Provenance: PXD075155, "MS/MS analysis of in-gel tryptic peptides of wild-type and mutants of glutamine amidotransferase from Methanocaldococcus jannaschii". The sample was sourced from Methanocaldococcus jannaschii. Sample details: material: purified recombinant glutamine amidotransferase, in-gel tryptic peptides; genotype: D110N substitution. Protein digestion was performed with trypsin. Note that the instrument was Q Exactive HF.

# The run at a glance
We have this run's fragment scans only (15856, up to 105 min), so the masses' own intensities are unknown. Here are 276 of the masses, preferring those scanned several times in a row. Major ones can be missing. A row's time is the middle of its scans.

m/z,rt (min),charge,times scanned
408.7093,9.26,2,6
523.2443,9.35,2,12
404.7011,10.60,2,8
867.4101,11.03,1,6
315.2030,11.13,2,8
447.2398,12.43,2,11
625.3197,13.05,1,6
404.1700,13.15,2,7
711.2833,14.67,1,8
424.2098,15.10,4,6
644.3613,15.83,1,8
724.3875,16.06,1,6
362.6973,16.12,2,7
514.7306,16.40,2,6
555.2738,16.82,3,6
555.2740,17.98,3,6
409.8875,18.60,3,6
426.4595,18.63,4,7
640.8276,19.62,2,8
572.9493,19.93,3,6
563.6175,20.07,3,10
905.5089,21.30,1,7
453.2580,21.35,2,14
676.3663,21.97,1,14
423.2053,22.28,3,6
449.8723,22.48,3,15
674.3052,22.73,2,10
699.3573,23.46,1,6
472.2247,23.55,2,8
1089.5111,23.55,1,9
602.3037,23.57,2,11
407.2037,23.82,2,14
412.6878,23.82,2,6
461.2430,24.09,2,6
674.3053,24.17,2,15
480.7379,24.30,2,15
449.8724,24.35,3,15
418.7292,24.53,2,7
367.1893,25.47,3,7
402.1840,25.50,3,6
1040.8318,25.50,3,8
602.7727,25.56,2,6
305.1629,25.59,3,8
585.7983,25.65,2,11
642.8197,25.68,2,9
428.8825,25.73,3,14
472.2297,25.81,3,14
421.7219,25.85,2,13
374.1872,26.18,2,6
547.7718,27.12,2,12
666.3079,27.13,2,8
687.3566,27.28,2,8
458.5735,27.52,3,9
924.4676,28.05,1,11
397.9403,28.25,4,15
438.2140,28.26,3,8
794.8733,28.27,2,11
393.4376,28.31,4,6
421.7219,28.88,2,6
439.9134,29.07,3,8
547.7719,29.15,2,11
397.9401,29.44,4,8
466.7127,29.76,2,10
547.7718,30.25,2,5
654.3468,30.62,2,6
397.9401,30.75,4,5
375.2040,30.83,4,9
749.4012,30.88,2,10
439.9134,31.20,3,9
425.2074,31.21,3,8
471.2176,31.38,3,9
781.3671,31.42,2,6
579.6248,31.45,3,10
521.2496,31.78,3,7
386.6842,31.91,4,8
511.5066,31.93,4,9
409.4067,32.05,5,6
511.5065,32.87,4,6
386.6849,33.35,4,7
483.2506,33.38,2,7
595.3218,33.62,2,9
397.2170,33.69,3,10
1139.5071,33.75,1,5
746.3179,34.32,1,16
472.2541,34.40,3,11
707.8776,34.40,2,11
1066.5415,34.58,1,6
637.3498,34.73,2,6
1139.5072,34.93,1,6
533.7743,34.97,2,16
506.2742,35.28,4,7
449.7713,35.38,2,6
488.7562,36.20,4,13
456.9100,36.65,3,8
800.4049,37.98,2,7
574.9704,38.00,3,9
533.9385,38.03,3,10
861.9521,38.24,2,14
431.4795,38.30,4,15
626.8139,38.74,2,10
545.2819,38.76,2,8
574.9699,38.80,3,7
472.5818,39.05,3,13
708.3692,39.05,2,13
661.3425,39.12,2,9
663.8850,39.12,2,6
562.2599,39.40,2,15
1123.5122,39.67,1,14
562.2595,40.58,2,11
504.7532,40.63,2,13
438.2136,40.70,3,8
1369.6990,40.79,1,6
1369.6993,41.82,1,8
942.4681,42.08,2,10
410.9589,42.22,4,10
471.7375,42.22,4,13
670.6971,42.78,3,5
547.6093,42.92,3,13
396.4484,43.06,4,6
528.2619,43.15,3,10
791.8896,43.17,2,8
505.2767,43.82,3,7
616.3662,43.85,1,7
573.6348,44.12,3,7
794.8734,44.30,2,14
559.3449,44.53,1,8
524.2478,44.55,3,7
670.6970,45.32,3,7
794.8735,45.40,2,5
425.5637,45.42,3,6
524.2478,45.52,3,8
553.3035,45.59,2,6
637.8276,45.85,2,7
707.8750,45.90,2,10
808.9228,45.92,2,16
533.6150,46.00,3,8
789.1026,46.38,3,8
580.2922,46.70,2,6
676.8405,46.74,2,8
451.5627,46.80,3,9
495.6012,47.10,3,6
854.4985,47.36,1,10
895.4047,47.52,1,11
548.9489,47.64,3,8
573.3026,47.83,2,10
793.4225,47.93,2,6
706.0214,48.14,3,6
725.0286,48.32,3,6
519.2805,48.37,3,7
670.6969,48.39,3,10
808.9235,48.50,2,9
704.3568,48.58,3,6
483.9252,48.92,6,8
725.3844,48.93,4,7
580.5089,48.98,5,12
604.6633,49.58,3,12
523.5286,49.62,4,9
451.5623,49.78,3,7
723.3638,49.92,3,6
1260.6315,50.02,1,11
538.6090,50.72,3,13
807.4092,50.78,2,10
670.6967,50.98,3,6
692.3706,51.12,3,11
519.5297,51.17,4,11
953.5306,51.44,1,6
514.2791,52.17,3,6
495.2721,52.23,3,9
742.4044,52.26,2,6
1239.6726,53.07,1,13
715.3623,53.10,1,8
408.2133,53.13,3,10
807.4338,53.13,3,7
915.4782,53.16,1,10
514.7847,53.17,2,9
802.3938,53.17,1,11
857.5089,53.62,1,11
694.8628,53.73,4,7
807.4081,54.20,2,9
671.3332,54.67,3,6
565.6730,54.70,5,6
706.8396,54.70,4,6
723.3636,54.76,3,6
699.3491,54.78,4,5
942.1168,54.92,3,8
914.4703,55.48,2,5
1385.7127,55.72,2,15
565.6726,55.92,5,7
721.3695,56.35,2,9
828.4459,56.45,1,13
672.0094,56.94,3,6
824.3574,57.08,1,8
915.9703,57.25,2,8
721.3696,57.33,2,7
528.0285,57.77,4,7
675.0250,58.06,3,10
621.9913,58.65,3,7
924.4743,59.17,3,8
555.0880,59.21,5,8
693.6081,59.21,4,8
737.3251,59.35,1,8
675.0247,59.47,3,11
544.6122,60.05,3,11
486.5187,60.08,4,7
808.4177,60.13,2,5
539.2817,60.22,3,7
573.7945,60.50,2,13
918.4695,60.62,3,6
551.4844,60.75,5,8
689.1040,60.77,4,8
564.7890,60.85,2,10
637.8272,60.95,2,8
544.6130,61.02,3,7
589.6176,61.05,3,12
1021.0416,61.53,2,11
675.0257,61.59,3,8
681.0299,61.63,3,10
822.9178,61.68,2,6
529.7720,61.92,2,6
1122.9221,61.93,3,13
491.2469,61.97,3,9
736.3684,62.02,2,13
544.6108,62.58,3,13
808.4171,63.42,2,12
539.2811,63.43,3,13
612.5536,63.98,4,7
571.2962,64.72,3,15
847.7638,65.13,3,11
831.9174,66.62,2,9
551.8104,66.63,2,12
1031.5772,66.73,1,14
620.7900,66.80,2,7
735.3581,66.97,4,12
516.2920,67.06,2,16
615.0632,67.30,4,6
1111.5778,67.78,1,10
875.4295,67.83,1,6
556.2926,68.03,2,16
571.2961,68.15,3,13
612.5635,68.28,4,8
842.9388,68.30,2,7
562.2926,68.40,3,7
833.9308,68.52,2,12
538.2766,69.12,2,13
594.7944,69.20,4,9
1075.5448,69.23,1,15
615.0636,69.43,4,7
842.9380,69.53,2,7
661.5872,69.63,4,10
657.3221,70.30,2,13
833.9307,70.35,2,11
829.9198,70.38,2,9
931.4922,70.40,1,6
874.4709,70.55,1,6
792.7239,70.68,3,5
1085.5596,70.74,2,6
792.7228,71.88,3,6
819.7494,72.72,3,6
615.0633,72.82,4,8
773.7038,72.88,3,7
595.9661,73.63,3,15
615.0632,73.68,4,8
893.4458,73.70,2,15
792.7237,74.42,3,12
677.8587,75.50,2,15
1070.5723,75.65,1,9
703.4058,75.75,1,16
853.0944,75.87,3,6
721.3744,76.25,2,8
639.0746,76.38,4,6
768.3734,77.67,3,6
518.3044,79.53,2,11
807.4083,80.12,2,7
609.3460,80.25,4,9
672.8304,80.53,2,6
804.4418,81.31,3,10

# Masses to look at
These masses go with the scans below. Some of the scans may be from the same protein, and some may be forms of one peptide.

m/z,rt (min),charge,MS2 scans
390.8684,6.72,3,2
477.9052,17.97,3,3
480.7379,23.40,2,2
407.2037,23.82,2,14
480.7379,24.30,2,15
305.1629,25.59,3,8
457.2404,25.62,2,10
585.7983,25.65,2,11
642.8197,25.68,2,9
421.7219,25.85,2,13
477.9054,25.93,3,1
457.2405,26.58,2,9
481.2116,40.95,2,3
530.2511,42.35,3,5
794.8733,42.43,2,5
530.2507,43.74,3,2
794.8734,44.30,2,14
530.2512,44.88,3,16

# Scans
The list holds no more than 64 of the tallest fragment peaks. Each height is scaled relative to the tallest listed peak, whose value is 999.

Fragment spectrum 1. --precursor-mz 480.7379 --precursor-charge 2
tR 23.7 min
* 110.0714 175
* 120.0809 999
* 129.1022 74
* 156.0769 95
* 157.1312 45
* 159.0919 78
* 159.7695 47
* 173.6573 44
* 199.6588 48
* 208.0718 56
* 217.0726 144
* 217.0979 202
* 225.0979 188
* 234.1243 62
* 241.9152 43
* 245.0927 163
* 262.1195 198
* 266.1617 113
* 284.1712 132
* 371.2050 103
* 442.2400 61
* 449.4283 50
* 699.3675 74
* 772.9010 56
Proposed sequence: FNAWASHK
Est. probability: 98%
Alternatives: n/a
Protein: GMP synthase [glutamine-hydrolyzing] subunit A (guaAA, Q58970)
Labelled peaks:
- 110.0714: Imm-H
- 120.0809: Imm-F
- 129.1022: y_1-H2O
- 159.0919: Imm-W
- 225.0979: int(SH)
- 234.1243: a_2
- 245.0927: b_2-NH3
- 262.1195: b_2
- 266.1617: y_2-H2O
- 284.1712: y_2
- 371.2050: y_3
- 442.2400: y_4
- 699.3675: y_6

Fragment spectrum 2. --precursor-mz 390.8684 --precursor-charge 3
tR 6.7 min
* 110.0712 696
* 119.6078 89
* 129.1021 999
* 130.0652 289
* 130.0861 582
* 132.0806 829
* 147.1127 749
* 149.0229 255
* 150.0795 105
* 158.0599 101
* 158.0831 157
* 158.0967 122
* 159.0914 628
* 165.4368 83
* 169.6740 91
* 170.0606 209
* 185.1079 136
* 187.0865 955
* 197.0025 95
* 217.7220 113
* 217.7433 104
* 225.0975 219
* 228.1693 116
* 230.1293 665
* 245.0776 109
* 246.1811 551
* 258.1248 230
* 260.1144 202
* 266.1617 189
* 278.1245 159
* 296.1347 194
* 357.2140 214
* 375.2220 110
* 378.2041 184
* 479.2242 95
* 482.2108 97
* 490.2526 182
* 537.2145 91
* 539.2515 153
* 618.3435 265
Proposed sequence: AWASHKDEVK
Est. probability: 99%
Alternatives: n/a
Protein: GMP synthase [glutamine-hydrolyzing] subunit A (guaAA, Q58970)
Labelled peaks:
- 110.0712: Imm-H
- 129.1021: y_1-H2O
- 130.0861: y_1-NH3
- 147.1127: y_1
- 159.0914: Imm-W
- 225.0975: int(SH)
- 228.1693: y_2-H2O
- 230.1293: a_2
- 245.0776: int(DE)
- 246.1811: y_2
- 258.1248: b_2
- 266.1617: int(HK)
- 278.1245: int(ASH-H2O)
- 296.1347: int(ASH)
- 357.2140: y_3-H2O
- 375.2220: y_3
- 378.2041: y_6++
- 482.2108: int(WASH)
- 490.2526: y_4
- 618.3435: y_5

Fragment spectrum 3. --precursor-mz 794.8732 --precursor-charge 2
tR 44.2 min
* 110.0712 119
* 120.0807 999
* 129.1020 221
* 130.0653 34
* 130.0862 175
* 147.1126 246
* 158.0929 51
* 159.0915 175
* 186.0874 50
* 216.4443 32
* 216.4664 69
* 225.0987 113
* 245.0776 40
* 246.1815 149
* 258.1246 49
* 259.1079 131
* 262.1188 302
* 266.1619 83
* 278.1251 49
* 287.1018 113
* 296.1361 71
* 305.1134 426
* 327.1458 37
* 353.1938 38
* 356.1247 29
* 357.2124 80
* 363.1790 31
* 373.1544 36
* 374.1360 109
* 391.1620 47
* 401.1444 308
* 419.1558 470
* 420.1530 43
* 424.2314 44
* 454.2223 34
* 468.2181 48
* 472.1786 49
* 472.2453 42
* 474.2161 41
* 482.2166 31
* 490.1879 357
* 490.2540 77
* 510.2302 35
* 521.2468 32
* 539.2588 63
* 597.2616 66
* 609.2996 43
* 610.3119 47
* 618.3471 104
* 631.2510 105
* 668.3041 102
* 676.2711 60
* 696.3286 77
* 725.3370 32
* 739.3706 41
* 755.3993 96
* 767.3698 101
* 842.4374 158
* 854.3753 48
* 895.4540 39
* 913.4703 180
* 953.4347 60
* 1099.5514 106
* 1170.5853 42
Compared with scan 2, the neutral mass is about 418.15 Da heavier. Recurring here: scan 2's y_1, y_2, y_4 and y_5. Shifted by that mass: scan 2's b_2 to 676.2711 (b_5 here).
Proposed sequence: (+27.99)-EFNAWASHKDEVK
Est. probability: 90%
Alternatives: n/a
Protein: GMP synthase [glutamine-hydrolyzing] subunit A (guaAA, Q58970)
Labelled peaks:
- 110.0712: Imm-H
- 120.0807: Imm-F
- 129.1020: y_1-H2O
- 130.0862: y_1-NH3
- 147.1126: y_1
- 158.0929: int(NA-CO)
- 159.0915: Imm-W
- 186.0874: int(NA)
- 225.0987: int(SH)
- 245.0776: int(DE)
- 246.1815: y_2
- 258.1246: int(AW)
- 262.1188: int(FN)
- 266.1619: int(HK)
- 278.1251: int(ASH-H2O)
- 287.1018: b_2-H2O
- 296.1361: int(ASH)
- 305.1134: b_2
- 353.1938: int(SHK)
- 357.2124: y_3-H2O
- 391.1620: a_3
- 401.1444: b_3-H2O
- 419.1558: b_3
- 424.2314: int(ASHK)
- 468.2181: int(SHKD)
- 472.1786: b_4-H2O
- 472.2453: y_4-H2O
- 482.2166: int(WASH)
- 490.1879: b_4
- 490.2540: y_4
- 510.2302: int(HKDE)
- 618.3471: y_5
- 676.2711: b_5
- 755.3993: y_6
- 842.4374: y_7
- 895.4540: y_8-H2O
- 913.4703: y_8
- 1099.5514: y_9
- 1170.5853: y_10

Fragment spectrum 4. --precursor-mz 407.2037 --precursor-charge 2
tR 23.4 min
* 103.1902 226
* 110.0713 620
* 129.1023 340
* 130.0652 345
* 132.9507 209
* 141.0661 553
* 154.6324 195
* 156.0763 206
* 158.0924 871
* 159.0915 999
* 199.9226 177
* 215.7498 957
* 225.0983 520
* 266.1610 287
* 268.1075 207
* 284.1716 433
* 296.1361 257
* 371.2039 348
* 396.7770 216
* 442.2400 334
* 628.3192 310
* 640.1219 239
Against scan 1, this peptide measures about 147.07 Da lighter. The peaks in common include scan 1's y_2, y_3 and y_4.
Proposed sequence: NAWASHK
Est. probability: 98%
Alternatives: n/a
Protein: GMP synthase [glutamine-hydrolyzing] subunit A (guaAA, Q58970)
Labelled peaks:
- 110.0713: Imm-H
- 129.1023: y_1-H2O
- 158.0924: a_2
- 159.0915: Imm-W
- 225.0983: int(SH)
- 266.1610: y_2-H2O
- 284.1716: y_2
- 296.1361: int(ASH)
- 371.2039: y_3
- 442.2400: y_4
- 628.3192: y_5

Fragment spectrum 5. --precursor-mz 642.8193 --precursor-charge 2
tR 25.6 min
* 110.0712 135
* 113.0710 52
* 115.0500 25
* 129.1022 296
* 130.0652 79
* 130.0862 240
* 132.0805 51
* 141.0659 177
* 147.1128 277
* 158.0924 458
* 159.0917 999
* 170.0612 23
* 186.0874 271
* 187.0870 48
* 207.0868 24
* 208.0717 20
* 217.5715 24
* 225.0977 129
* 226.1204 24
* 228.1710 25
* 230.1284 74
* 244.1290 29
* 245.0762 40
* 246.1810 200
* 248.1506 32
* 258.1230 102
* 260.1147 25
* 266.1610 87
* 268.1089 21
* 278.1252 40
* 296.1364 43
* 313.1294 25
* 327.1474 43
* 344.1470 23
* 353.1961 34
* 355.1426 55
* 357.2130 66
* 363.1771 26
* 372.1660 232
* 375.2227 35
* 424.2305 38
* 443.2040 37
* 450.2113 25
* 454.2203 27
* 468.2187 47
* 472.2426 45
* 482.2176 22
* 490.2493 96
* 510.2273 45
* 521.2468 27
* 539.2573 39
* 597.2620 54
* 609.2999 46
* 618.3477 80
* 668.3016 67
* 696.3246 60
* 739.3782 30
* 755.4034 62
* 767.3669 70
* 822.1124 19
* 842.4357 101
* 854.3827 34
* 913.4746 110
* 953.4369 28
Relative to scan 2, the neutral mass is about 114.04 Da heavier. Recurring here: that scan's y_1, y_2, y_3, y_4 and y_5. Shifted by that mass: that scan's b_2 to 372.1660 (b_3 here).
Proposed sequence: NAWASHKDEVK
Est. probability: 99%
Alternatives: n/a
Protein: GMP synthase [glutamine-hydrolyzing] subunit A (guaAA, Q58970)
Labelled peaks:
- 110.0712: Imm-H
- 129.1022: y_1-H2O
- 130.0862: y_1-NH3
- 147.1128: y_1
- 158.0924: a_2
- 159.0917: Imm-W
- 186.0874: b_2
- 207.0868: int(SH-H2O)
- 225.0977: int(SH)
- 228.1710: y_2-H2O
- 230.1284: int(AW-CO)
- 244.1290: int(KD)
- 245.0762: int(DE)
- 246.1810: y_2
- 258.1230: int(AW)
- 266.1610: int(HK)
- 278.1252: int(ASH-H2O)
- 296.1364: int(ASH)
- 344.1470: int(DEV)
- 355.1426: b_3-NH3
- 357.2130: y_3-H2O
- 372.1660: b_3
- 375.2227: y_3
- 424.2305: int(ASHK)
- 443.2040: b_4
- 468.2187: int(SHKD)
- 472.2426: y_4-H2O
- 482.2176: int(WASH)
- 490.2493: y_4
- 510.2273: int(HKDE)
- 618.3477: y_5
- 755.4034: y_6
- 842.4357: y_7
- 913.4746: y_8

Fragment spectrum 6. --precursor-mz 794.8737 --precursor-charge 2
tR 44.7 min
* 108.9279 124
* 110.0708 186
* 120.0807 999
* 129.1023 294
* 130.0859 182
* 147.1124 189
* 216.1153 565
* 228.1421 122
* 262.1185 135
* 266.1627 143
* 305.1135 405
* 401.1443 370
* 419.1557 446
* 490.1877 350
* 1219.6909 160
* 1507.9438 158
Proposed sequence: (+27.99)-EFNAWASHKDEVK
Est. probability: 40%
Alternatives: n/a
Protein: GMP synthase [glutamine-hydrolyzing] subunit A (guaAA, Q58970), if the peptide is right
Labelled peaks:
- 110.0708: Imm-H
- 120.0807: Imm-F
- 129.1023: y_1-H2O
- 130.0859: y_1-NH3
- 147.1124: y_1
- 262.1185: int(FN)
- 266.1627: int(HK)
- 305.1135: b_2
- 401.1443: b_3-H2O
- 419.1557: b_3
- 490.1877: b_4

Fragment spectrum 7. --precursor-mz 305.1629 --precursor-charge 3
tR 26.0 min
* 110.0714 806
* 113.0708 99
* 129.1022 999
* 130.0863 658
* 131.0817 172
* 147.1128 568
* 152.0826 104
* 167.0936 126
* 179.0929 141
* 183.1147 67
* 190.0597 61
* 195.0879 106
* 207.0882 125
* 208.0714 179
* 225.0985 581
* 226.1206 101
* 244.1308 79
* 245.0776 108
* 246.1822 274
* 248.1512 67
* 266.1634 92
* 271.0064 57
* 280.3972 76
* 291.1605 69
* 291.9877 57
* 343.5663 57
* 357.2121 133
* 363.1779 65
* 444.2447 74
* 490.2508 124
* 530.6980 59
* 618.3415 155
Relative to scan 2, the neutral mass is about 257.12 Da lighter. The peaks in common include scan 2's y_1, y_2, y_4 and y_5.
Proposed sequence: ASHKDEVK
Est. probability: 99%
Alternatives: n/a
Protein: GMP synthase [glutamine-hydrolyzing] subunit A (guaAA, Q58970)
Labelled peaks:
- 110.0714: Imm-H
- 129.1022: y_1-H2O
- 130.0863: y_1-NH3
- 131.0817: a_2
- 147.1128: y_1
- 207.0882: int(SH-H2O)
- 225.0985: int(SH)
- 244.1308: int(KD)
- 245.0776: int(DE)
- 246.1822: y_2
- 266.1634: int(HK)
- 357.2121: y_3-H2O
- 490.2508: y_4
- 618.3415: y_5

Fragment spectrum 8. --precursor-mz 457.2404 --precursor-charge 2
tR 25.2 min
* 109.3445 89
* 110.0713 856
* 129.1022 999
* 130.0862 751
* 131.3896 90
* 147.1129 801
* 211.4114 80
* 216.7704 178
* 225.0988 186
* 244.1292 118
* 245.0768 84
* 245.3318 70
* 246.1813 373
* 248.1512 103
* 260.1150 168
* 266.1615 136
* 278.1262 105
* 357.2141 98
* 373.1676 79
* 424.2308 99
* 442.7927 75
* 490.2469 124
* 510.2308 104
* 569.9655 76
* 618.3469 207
Same neutral mass as scan 7, at another charge. Shared peaks include that scan's y_1, y_2, y_4 and y_5.
Proposed sequence: ASHKDEVK
Est. probability: 98%
Alternatives: n/a
Protein: GMP synthase [glutamine-hydrolyzing] subunit A (guaAA, Q58970)
Labelled peaks:
- 110.0713: Imm-H
- 129.1022: y_1-H2O
- 130.0862: y_1-NH3
- 147.1129: y_1
- 225.0988: int(SH)
- 244.1292: int(KD)
- 245.0768: int(DE)
- 246.1813: y_2
- 266.1615: int(HK)
- 278.1262: b_3-H2O
- 357.2141: y_3-H2O
- 424.2308: b_4
- 490.2469: y_4
- 510.2308: int(HKDE)
- 618.3469: y_5

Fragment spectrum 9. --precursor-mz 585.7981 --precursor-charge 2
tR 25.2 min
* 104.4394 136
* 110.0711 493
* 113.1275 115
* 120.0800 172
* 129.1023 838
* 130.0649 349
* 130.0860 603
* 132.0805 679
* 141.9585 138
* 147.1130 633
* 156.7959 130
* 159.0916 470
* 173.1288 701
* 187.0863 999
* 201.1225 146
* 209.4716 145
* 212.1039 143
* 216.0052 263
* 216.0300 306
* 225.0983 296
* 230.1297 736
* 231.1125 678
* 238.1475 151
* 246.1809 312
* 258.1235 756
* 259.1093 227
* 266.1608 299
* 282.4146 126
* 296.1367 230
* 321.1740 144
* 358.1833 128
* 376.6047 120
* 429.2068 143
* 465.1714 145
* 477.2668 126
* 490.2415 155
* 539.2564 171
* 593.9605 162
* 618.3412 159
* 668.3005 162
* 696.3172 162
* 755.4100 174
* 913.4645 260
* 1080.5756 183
The same neutral mass as scan 2, in a different charge state, but 19 min later. Recurring here: that scan's b_2, y_1, y_2, y_4 and y_5.
Proposed sequence: AWASHKDEVK
Est. probability: 99%
Alternatives: n/a
Protein: GMP synthase [glutamine-hydrolyzing] subunit A (guaAA, Q58970)
Labelled peaks:
- 110.0711: Imm-H
- 129.1023: y_1-H2O
- 130.0860: y_1-NH3
- 147.1130: y_1
- 159.0916: Imm-W
- 230.1297: a_2
- 246.1809: y_2
- 258.1235: b_2
- 296.1367: int(ASH)
- 490.2415: y_4
- 618.3412: y_5
- 755.4100: y_6
- 913.4645: y_8

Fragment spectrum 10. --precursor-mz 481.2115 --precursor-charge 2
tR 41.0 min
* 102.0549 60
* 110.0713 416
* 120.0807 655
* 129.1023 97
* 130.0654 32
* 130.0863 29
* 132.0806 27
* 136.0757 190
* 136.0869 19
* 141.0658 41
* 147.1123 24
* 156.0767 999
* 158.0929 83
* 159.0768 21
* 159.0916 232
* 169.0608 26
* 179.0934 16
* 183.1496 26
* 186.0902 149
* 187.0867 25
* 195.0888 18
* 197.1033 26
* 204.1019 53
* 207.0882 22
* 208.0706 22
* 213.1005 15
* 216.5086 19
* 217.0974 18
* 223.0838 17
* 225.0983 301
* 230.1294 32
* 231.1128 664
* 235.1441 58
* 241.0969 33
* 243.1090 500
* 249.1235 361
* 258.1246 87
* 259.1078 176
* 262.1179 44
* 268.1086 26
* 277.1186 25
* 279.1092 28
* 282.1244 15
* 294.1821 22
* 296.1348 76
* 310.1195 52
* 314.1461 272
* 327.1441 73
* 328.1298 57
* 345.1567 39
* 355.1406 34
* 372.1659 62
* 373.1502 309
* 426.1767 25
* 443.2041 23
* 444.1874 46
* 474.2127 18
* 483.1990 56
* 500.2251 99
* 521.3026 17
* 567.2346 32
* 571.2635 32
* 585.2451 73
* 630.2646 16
Proposed sequence: EFNAWASH
Est. probability: 99%
Alternatives: n/a
Protein: GMP synthase [glutamine-hydrolyzing] subunit A (guaAA, Q58970)
Labelled peaks:
- 102.0549: a_1
- 110.0713: Imm-H
- 120.0807: Imm-F
- 141.0658: int(AS-H2O)
- 156.0767: y_1
- 159.0768: int(AS)
- 159.0916: Imm-W
- 225.0983: y_2-H2O
- 230.1294: int(AW-CO)
- 243.1090: y_2
- 249.1235: a_2
- 258.1246: int(AW)
- 259.1078: b_2-H2O
- 262.1179: int(FN)
- 277.1186: b_2
- 296.1348: y_3-H2O
- 314.1461: y_3
- 327.1441: int(WAS-H2O)
- 345.1567: int(WAS)
- 372.1659: int(NAW)
- 373.1502: b_3-H2O
- 443.2041: int(NAWA)
- 444.1874: b_4-H2O
- 500.2251: y_4
- 571.2635: y_5
- 630.2646: b_5-H2O

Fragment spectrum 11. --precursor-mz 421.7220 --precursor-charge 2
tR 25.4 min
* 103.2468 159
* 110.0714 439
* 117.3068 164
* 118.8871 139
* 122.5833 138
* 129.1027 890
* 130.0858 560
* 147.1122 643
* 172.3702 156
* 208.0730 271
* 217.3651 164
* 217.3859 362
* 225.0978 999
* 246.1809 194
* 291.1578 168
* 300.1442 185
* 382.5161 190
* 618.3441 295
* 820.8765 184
Compared with scan 8, this peptide measures about 71.04 Da lighter. Shared peaks include scan 8's y_1, y_2 and y_5.
Proposed sequence: SHKDEVK
Est. probability: 95%
Alternatives: n/a
Protein: GMP synthase [glutamine-hydrolyzing] subunit A (guaAA, Q58970)
Labelled peaks:
- 110.0714: Imm-H
- 129.1027: y_1-H2O
- 130.0858: y_1-NH3
- 147.1122: y_1
- 225.0978: b_2
- 246.1809: y_2
- 618.3441: y_5

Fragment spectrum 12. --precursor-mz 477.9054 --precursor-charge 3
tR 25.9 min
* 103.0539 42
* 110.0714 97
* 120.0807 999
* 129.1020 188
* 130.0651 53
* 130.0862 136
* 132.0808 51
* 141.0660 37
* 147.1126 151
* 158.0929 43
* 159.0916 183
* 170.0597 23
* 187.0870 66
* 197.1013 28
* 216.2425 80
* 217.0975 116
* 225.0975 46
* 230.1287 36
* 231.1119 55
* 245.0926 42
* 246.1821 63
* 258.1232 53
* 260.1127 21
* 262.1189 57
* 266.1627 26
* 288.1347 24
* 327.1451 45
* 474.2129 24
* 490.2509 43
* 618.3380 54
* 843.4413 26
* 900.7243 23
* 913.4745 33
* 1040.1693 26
Compared with scan 5, the neutral mass is about 147.07 Da heavier. The peaks in common include that scan's y_1, y_2, y_4 and y_8.
Proposed sequence: FNAWASHKDEVK
Est. probability: 99%
Alternatives: n/a
Protein: GMP synthase [glutamine-hydrolyzing] subunit A (guaAA, Q58970)
Labelled peaks:
- 110.0714: Imm-H
- 120.0807: Imm-F
- 129.1020: y_1-H2O
- 130.0862: y_1-NH3
- 147.1126: y_1
- 159.0916: Imm-W
- 197.1013: int(SH-CO)
- 225.0975: int(SH)
- 230.1287: int(AW-CO)
- 245.0926: b_2-NH3
- 246.1821: y_2
- 258.1232: int(AW)
- 262.1189: b_2
- 266.1627: int(HK)
- 490.2509: y_4
- 913.4745: y_8

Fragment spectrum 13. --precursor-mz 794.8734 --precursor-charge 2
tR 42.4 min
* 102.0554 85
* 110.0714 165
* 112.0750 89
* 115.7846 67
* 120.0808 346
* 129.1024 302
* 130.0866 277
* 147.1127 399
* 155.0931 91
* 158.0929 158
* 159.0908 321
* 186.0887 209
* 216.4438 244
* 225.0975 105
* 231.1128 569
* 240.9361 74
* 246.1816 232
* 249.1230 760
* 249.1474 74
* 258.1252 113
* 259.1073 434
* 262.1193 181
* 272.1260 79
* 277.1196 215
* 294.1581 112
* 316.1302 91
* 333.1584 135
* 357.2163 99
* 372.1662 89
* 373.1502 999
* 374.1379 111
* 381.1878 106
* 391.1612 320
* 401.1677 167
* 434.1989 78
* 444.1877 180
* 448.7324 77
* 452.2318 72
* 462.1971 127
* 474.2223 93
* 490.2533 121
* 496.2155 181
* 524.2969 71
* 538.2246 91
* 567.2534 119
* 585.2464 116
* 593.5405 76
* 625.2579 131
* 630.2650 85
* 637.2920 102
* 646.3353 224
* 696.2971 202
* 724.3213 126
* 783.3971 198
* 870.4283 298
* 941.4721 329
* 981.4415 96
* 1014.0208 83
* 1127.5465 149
The same precursor as scan 3, but 2 min earlier. A modification may sit on another residue here, which would move the fragments between the two sites. Recurring here: that scan's y_1, y_2 and y_4.
Proposed sequence: EFNAWASHK(+27.99)DEVK
Est. probability: 90%
Alternatives: n/a
Protein: GMP synthase [glutamine-hydrolyzing] subunit A (guaAA, Q58970)
Labelled peaks:
- 102.0554: a_1
- 110.0714: Imm-H
- 120.0808: Imm-F
- 129.1024: y_1-H2O
- 130.0866: y_1-NH3
- 147.1127: y_1
- 158.0929: int(NA-CO)
- 159.0908: Imm-W
- 186.0887: int(NA)
- 225.0975: int(SH)
- 246.1816: y_2
- 249.1230: a_2
- 258.1252: int(AW)
- 259.1073: b_2-H2O
- 262.1193: int(FN)
- 272.1260: int(K(+27.99)D)
- 277.1196: b_2
- 294.1581: int(HK(+27.99))
- 333.1584: int(FNA)
- 357.2163: y_3-H2O
- 372.1662: int(NAW)
- 373.1502: b_3-H2O
- 374.1379: b_3-NH3
- 381.1878: int(SHK(+27.99))
- 391.1612: b_3
- 401.1677: int(K(+27.99)DE)
- 444.1877: b_4-H2O
- 462.1971: b_4
- 490.2533: y_4
- 496.2155: int(SHK(+27.99)D)
- 538.2246: int(HK(+27.99)DE)
- 630.2650: b_5-H2O
- 646.3353: y_5
- 783.3971: y_6
- 870.4283: y_7
- 941.4721: y_8
- 1127.5465: y_9

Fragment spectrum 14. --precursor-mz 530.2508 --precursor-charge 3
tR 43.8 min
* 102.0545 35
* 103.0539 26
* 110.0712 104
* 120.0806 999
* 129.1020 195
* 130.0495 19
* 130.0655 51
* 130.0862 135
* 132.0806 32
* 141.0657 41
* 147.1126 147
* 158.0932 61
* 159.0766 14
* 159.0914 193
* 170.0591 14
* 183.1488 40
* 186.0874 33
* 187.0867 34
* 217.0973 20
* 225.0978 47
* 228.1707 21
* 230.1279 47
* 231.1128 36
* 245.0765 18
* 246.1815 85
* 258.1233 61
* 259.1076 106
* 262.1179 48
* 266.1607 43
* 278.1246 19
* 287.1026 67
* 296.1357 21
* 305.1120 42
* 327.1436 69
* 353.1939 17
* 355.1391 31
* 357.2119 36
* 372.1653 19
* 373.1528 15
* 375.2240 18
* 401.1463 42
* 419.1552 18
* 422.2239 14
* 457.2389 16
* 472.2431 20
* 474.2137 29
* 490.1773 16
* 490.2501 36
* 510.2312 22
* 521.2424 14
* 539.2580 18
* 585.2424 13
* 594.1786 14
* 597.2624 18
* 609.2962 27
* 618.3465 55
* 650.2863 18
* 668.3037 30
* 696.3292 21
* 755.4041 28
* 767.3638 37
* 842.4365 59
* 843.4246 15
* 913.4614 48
Same neutral mass as scan 3, at another charge and at about the same time. Recurring here: that scan's b_2, b_3, y_1, y_2, y_4, y_5, y_6 and y_7.
Proposed sequence: (+27.99)-EFNAWASHKDEVK
Est. probability: 80%
Alternatives: n/a
Protein: GMP synthase [glutamine-hydrolyzing] subunit A (guaAA, Q58970), if the peptide is right
Labelled peaks:
- 102.0545: Imm-E
- 110.0712: Imm-H
- 120.0806: Imm-F
- 129.1020: y_1-H2O
- 130.0495: a_1
- 130.0862: y_1-NH3
- 141.0657: int(AS-H2O)
- 147.1126: y_1
- 158.0932: int(NA-CO)
- 159.0766: int(AS)
- 159.0914: Imm-W
- 186.0874: int(NA)
- 225.0978: int(SH)
- 228.1707: y_2-H2O
- 230.1279: int(AW-CO)
- 245.0765: int(DE)
- 246.1815: y_2
- 258.1233: int(AW)
- 262.1179: int(FN)
- 266.1607: int(HK)
- 278.1246: int(ASH-H2O)
- 287.1026: b_2-H2O
- 296.1357: int(ASH)
- 305.1120: b_2
- 353.1939: int(SHK)
- 357.2119: y_3-H2O
- 372.1653: int(NAW)
- 375.2240: y_3
- 401.1463: b_3-H2O
- 419.1552: b_3
- 457.2389: y_8++
- 472.2431: y_4-H2O
- 490.2501: y_4
- 510.2312: int(HKDE)
- 618.3465: y_5
- 755.4041: y_6
- 842.4365: y_7

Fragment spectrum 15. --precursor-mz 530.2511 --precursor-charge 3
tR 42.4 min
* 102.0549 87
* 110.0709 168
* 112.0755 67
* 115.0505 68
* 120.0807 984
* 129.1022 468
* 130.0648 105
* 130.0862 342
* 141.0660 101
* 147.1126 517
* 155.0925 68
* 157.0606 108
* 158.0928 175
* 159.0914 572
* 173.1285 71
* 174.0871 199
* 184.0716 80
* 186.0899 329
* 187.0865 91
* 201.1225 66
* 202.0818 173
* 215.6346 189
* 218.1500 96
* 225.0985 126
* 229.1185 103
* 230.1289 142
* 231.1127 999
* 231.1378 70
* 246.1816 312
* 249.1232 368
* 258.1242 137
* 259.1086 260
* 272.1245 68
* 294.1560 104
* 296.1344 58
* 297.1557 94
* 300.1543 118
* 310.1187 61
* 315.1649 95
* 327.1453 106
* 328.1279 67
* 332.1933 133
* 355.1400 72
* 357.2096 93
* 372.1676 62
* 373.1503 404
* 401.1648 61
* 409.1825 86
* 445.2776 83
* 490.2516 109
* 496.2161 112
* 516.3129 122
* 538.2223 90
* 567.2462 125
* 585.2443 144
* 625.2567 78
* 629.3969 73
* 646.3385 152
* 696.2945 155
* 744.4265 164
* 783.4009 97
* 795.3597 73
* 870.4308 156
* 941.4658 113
The same neutral mass as scan 3, at another charge, but 2 min earlier. A modification may sit on another residue here, which would move the fragments between the two sites. The peaks in common include that scan's y_1, y_2 and y_4.
Proposed sequence: EFNAWASHK(+27.99)DEVK
Est. probability: 90%
Alternatives: n/a
Protein: GMP synthase [glutamine-hydrolyzing] subunit A (guaAA, Q58970)
Labelled peaks:
- 102.0549: a_1
- 110.0709: Imm-H
- 120.0807: Imm-F
- 129.1022: y_1-H2O
- 130.0862: y_1-NH3
- 147.1126: y_1
- 159.0914: Imm-W
- 201.1225: int(EV-CO)
- 225.0985: int(SH)
- 229.1185: int(EV)
- 230.1289: int(AW-CO)
- 246.1816: y_2
- 249.1232: a_2
- 258.1242: int(AW)
- 259.1086: b_2-H2O
- 272.1245: int(K(+27.99)D)
- 294.1560: int(HK(+27.99))
- 296.1344: int(ASH)
- 315.1649: y_5-NH3++
- 357.2096: y_3-H2O
- 372.1676: int(NAW)
- 373.1503: b_3-H2O
- 401.1648: int(K(+27.99)DE)
- 409.1825: int(HK(+27.99)D)
- 490.2516: y_4
- 496.2161: int(SHK(+27.99)D)
- 538.2223: int(HK(+27.99)DE)
- 646.3385: y_5
- 783.4009: y_6
- 870.4308: y_7
- 941.4658: y_8

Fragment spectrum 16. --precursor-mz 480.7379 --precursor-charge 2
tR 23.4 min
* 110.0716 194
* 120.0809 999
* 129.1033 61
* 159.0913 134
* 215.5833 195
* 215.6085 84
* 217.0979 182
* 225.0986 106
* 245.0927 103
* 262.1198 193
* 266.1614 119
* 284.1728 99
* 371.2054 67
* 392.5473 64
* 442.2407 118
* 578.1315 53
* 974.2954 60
Same precursor as scan 1 and at about the same time. Recurring here: that scan's b_2, y_2, y_3 and y_4.
Proposed sequence: FNAWASHK
Est. probability: 99%
Alternatives: n/a
Protein: GMP synthase [glutamine-hydrolyzing] subunit A (guaAA, Q58970)
Labelled peaks:
- 110.0716: Imm-H
- 120.0809: Imm-F
- 129.1033: y_1-H2O
- 159.0913: Imm-W
- 225.0986: int(SH)
- 245.0927: b_2-NH3
- 262.1198: b_2
- 266.1614: y_2-H2O
- 284.1728: y_2
- 371.2054: y_3
- 442.2407: y_4

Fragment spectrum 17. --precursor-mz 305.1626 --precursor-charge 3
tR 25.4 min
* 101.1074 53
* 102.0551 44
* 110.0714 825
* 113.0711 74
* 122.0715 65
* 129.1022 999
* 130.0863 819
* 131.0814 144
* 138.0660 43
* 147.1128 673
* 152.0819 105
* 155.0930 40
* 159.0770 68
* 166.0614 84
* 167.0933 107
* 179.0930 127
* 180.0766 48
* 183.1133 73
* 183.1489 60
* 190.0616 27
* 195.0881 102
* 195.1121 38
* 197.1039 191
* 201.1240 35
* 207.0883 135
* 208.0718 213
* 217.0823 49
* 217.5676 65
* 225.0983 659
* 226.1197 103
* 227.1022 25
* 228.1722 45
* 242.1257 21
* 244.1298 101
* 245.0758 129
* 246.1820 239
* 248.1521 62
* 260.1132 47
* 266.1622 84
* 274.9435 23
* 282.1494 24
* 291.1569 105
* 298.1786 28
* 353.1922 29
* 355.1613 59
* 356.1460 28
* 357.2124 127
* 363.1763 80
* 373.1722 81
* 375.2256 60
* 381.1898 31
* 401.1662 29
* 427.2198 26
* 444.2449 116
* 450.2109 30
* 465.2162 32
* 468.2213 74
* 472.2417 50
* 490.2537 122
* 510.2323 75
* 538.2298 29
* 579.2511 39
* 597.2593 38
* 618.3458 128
Same neutral mass as scan 8, at another charge and at about the same time. The peaks in common include that scan's y_1, y_2, y_4 and y_5.
Proposed sequence: ASHKDEVK
Est. probability: 99%
Alternatives: n/a
Protein: GMP synthase [glutamine-hydrolyzing] subunit A (guaAA, Q58970)
Labelled peaks:
- 101.1074: Imm-K
- 102.0551: Imm-E
- 110.0714: Imm-H
- 129.1022: y_1-H2O
- 130.0863: y_1-NH3
- 131.0814: a_2
- 147.1128: y_1
- 159.0770: b_2
- 228.1722: y_2-H2O
- 246.1820: y_2
- 353.1922: int(SHK)
- 355.1613: int(KDE-H2O)
- 357.2124: y_3-H2O
- 373.1722: int(KDE)
- 375.2256: y_3
- 381.1898: int(HKD)
- 468.2213: int(SHKD)
- 472.2417: y_4-H2O
- 490.2537: y_4
- 510.2323: int(HKDE)
- 618.3458: y_5

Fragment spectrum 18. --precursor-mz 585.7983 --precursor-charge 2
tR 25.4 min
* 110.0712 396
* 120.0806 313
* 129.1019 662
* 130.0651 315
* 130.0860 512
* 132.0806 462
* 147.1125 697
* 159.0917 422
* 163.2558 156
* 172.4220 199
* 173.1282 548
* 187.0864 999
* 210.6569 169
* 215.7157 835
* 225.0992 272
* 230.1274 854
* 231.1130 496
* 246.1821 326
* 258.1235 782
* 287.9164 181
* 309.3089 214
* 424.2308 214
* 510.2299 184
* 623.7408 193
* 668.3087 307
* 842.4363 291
The same precursor as scan 9 and at about the same time. Recurring here: scan 9's b_2, y_1 and y_2.
Proposed sequence: AWASHKDEVK
Est. probability: 80%
Alternatives: n/a
Protein: GMP synthase [glutamine-hydrolyzing] subunit A (guaAA, Q58970), if the peptide is right
Labelled peaks:
- 110.0712: Imm-H
- 129.1019: y_1-H2O
- 130.0860: y_1-NH3
- 147.1125: y_1
- 159.0917: Imm-W
- 230.1274: a_2
- 246.1821: y_2
- 258.1235: b_2
- 424.2308: int(ASHK)
- 510.2299: int(HKDE)
- 842.4363: y_7

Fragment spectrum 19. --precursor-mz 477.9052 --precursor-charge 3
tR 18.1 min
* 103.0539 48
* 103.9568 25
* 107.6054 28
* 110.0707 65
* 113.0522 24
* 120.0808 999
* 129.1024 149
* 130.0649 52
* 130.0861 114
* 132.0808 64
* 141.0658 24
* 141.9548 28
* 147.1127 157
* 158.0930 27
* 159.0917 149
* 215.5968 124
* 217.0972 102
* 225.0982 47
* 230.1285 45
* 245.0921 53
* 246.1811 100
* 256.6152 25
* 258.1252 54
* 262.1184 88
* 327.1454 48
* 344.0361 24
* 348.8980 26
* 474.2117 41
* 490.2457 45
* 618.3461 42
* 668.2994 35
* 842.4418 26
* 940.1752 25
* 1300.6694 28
The same precursor as scan 12, but 8 min earlier. Shared peaks include that scan's b_2, y_1, y_2 and y_4.
Proposed sequence: FNAWASHKDEVK
Est. probability: 99%
Alternatives: n/a
Protein: GMP synthase [glutamine-hydrolyzing] subunit A (guaAA, Q58970)
Labelled peaks:
- 110.0707: Imm-H
- 120.0808: Imm-F
- 129.1024: y_1-H2O
- 130.0861: y_1-NH3
- 147.1127: y_1
- 159.0917: Imm-W
- 225.0982: int(SH)
- 230.1285: int(AW-CO)
- 245.0921: b_2-NH3
- 246.1811: y_2
- 258.1252: int(AW)
- 262.1184: b_2
- 490.2457: y_4
- 618.3461: y_5
- 842.4418: y_7

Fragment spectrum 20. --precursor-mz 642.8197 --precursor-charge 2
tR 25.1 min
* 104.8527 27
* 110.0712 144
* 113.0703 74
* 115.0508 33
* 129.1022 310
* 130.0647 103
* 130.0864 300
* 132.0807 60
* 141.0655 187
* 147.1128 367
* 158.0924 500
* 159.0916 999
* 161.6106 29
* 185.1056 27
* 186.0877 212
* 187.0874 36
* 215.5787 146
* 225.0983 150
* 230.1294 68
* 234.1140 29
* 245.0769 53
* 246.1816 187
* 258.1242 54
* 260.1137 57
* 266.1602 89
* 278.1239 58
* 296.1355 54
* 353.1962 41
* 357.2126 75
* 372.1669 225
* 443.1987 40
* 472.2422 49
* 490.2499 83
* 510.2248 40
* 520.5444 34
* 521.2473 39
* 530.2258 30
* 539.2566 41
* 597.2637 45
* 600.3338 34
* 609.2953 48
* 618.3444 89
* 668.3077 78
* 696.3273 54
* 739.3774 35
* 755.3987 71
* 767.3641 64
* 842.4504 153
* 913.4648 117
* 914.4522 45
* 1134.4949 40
The same precursor as scan 5 and at about the same time. Recurring here: scan 5's b_4, y_1, y_2, y_4, y_5, y_6, y_7 and y_8.
Proposed sequence: NAWASHKDEVK
Est. probability: 99%
Alternatives: n/a
Protein: GMP synthase [glutamine-hydrolyzing] subunit A (guaAA, Q58970)
Labelled peaks:
- 110.0712: Imm-H
- 129.1022: y_1-H2O
- 130.0864: y_1-NH3
- 147.1128: y_1
- 158.0924: a_2
- 159.0916: Imm-W
- 186.0877: b_2
- 225.0983: int(SH)
- 230.1294: int(AW-CO)
- 245.0769: int(DE)
- 246.1816: y_2
- 258.1242: int(AW)
- 266.1602: int(HK)
- 278.1239: int(ASH-H2O)
- 296.1355: int(ASH)
- 357.2126: y_3-H2O
- 372.1669: b_3
- 443.1987: b_4
- 472.2422: y_4-H2O
- 490.2499: y_4
- 530.2258: b_5
- 600.3338: y_5-H2O
- 618.3444: y_5
- 755.3987: y_6
- 842.4504: y_7
- 913.4648: y_8

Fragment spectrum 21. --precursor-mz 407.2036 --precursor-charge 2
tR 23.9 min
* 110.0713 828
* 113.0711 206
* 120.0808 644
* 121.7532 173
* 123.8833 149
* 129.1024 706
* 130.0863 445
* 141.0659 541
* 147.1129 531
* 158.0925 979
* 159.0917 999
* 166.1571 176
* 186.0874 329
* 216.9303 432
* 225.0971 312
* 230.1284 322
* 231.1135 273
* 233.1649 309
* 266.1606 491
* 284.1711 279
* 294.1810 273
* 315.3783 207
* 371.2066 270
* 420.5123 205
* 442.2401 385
The same precursor as scan 4. Shared peaks include scan 4's y_2, y_3 and y_4.
Proposed sequence: NAWASHK
Est. probability: 99%
Alternatives: n/a
Protein: GMP synthase [glutamine-hydrolyzing] subunit A (guaAA, Q58970)
Labelled peaks:
- 110.0713: Imm-H
- 129.1024: y_1-H2O
- 130.0863: y_1-NH3
- 147.1129: y_1
- 158.0925: a_2
- 159.0917: Imm-W
- 186.0874: b_2
- 225.0971: int(SH)
- 266.1606: y_2-H2O
- 284.1711: y_2
- 371.2066: y_3
- 442.2401: y_4

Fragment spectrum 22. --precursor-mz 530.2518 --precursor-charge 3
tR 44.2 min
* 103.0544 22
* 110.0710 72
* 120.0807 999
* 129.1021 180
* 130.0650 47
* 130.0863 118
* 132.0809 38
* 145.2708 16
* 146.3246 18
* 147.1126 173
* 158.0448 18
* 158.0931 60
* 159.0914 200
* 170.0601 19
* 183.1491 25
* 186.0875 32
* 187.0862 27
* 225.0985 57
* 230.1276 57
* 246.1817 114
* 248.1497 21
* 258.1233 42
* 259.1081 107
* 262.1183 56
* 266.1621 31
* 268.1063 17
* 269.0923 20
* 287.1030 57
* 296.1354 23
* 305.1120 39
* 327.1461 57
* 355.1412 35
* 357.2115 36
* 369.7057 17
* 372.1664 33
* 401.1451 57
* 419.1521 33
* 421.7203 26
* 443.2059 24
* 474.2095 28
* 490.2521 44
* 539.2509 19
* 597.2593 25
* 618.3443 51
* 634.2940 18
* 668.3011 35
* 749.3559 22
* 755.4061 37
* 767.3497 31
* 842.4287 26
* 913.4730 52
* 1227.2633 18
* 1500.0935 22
The same neutral mass as scan 13, at another charge, but 2 min later. A modification may sit on another residue here, which would move the fragments between the two sites. Recurring here: scan 13's y_1, y_2 and y_4.
Proposed sequence: (+27.99)-EFNAWASHKDEVK
Est. probability: 85%
Alternatives: n/a
Protein: GMP synthase [glutamine-hydrolyzing] subunit A (guaAA, Q58970)
Labelled peaks:
- 110.0710: Imm-H
- 120.0807: Imm-F
- 129.1021: y_1-H2O
- 130.0863: y_1-NH3
- 147.1126: y_1
- 158.0448: b_1
- 158.0931: int(NA-CO)
- 159.0914: Imm-W
- 186.0875: int(NA)
- 225.0985: int(SH)
- 230.1276: int(AW-CO)
- 246.1817: y_2
- 258.1233: int(AW)
- 262.1183: int(FN)
- 266.1621: int(HK)
- 287.1030: b_2-H2O
- 296.1354: int(ASH)
- 305.1120: b_2
- 357.2115: y_3-H2O
- 372.1664: int(NAW)
- 401.1451: b_3-H2O
- 419.1521: b_3
- 421.7203: y_7++
- 443.2059: int(NAWA)
- 490.2521: y_4
- 618.3443: y_5
- 755.4061: y_6
- 842.4287: y_7
- 913.4730: y_8

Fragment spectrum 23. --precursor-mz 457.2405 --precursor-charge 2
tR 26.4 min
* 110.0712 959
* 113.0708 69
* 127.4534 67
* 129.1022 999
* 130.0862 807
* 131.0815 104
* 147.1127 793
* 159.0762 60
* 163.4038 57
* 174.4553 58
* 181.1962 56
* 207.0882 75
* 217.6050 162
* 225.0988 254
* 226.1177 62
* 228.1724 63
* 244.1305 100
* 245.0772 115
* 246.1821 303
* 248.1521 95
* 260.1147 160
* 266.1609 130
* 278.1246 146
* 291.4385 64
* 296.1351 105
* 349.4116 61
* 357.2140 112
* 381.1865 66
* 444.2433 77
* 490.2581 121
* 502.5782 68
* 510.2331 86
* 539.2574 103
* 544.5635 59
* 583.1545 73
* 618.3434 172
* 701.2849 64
Same precursor as scan 8. Recurring here: that scan's y_1, y_2 and y_5.
Proposed sequence: ASHKDEVK
Est. probability: 99%
Alternatives: n/a
Protein: GMP synthase [glutamine-hydrolyzing] subunit A (guaAA, Q58970)
Labelled peaks:
- 110.0712: Imm-H
- 129.1022: y_1-H2O
- 130.0862: y_1-NH3
- 131.0815: a_2
- 147.1127: y_1
- 159.0762: b_2
- 207.0882: int(SH-H2O)
- 225.0988: int(SH)
- 228.1724: y_2-H2O
- 244.1305: int(KD)
- 245.0772: int(DE)
- 246.1821: y_2
- 266.1609: int(HK)
- 278.1246: b_3-H2O
- 296.1351: b_3
- 357.2140: y_3-H2O
- 381.1865: int(HKD)
- 510.2331: int(HKDE)
- 539.2574: b_5
- 618.3434: y_5

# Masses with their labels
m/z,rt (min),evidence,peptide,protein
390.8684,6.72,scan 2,AWASHKDEVK,guaAA
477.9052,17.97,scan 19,FNAWASHKDEVK,guaAA
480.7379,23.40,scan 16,FNAWASHK,guaAA
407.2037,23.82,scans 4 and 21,NAWASHK,guaAA
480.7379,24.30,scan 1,FNAWASHK,guaAA
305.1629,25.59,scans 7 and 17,ASHKDEVK,guaAA
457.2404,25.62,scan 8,ASHKDEVK,guaAA
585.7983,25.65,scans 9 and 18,AWASHKDEVK,guaAA
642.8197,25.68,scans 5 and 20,NAWASHKDEVK,guaAA
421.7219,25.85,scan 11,SHKDEVK,guaAA
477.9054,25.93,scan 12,FNAWASHKDEVK,guaAA
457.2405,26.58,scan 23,ASHKDEVK,guaAA
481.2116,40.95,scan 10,EFNAWASH,guaAA
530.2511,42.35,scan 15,EFNAWASHK(+27.99)DEVK,guaAA
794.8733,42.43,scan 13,EFNAWASHK(+27.99)DEVK,guaAA
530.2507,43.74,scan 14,(+27.99)-EFNAWASHKDEVK (uncertain),"guaAA, if the peptide is right"
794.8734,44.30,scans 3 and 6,(+27.99)-EFNAWASHKDEVK,guaAA
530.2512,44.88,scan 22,(+27.99)-EFNAWASHKDEVK,guaAA

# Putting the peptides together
- Scans 1, 2, 3, 4, 5, 7, 8, 9, 10, 11, 12, 13, 15, 16, 17, 19, 20, 21, 22 and 23: 9 peptides of GMP synthase [glutamine-hydrolyzing] subunit A (guaAA, Q58970). These scans cover residues 118-130 of its 188 residues. Scans 6, 14 and 18 may belong here too.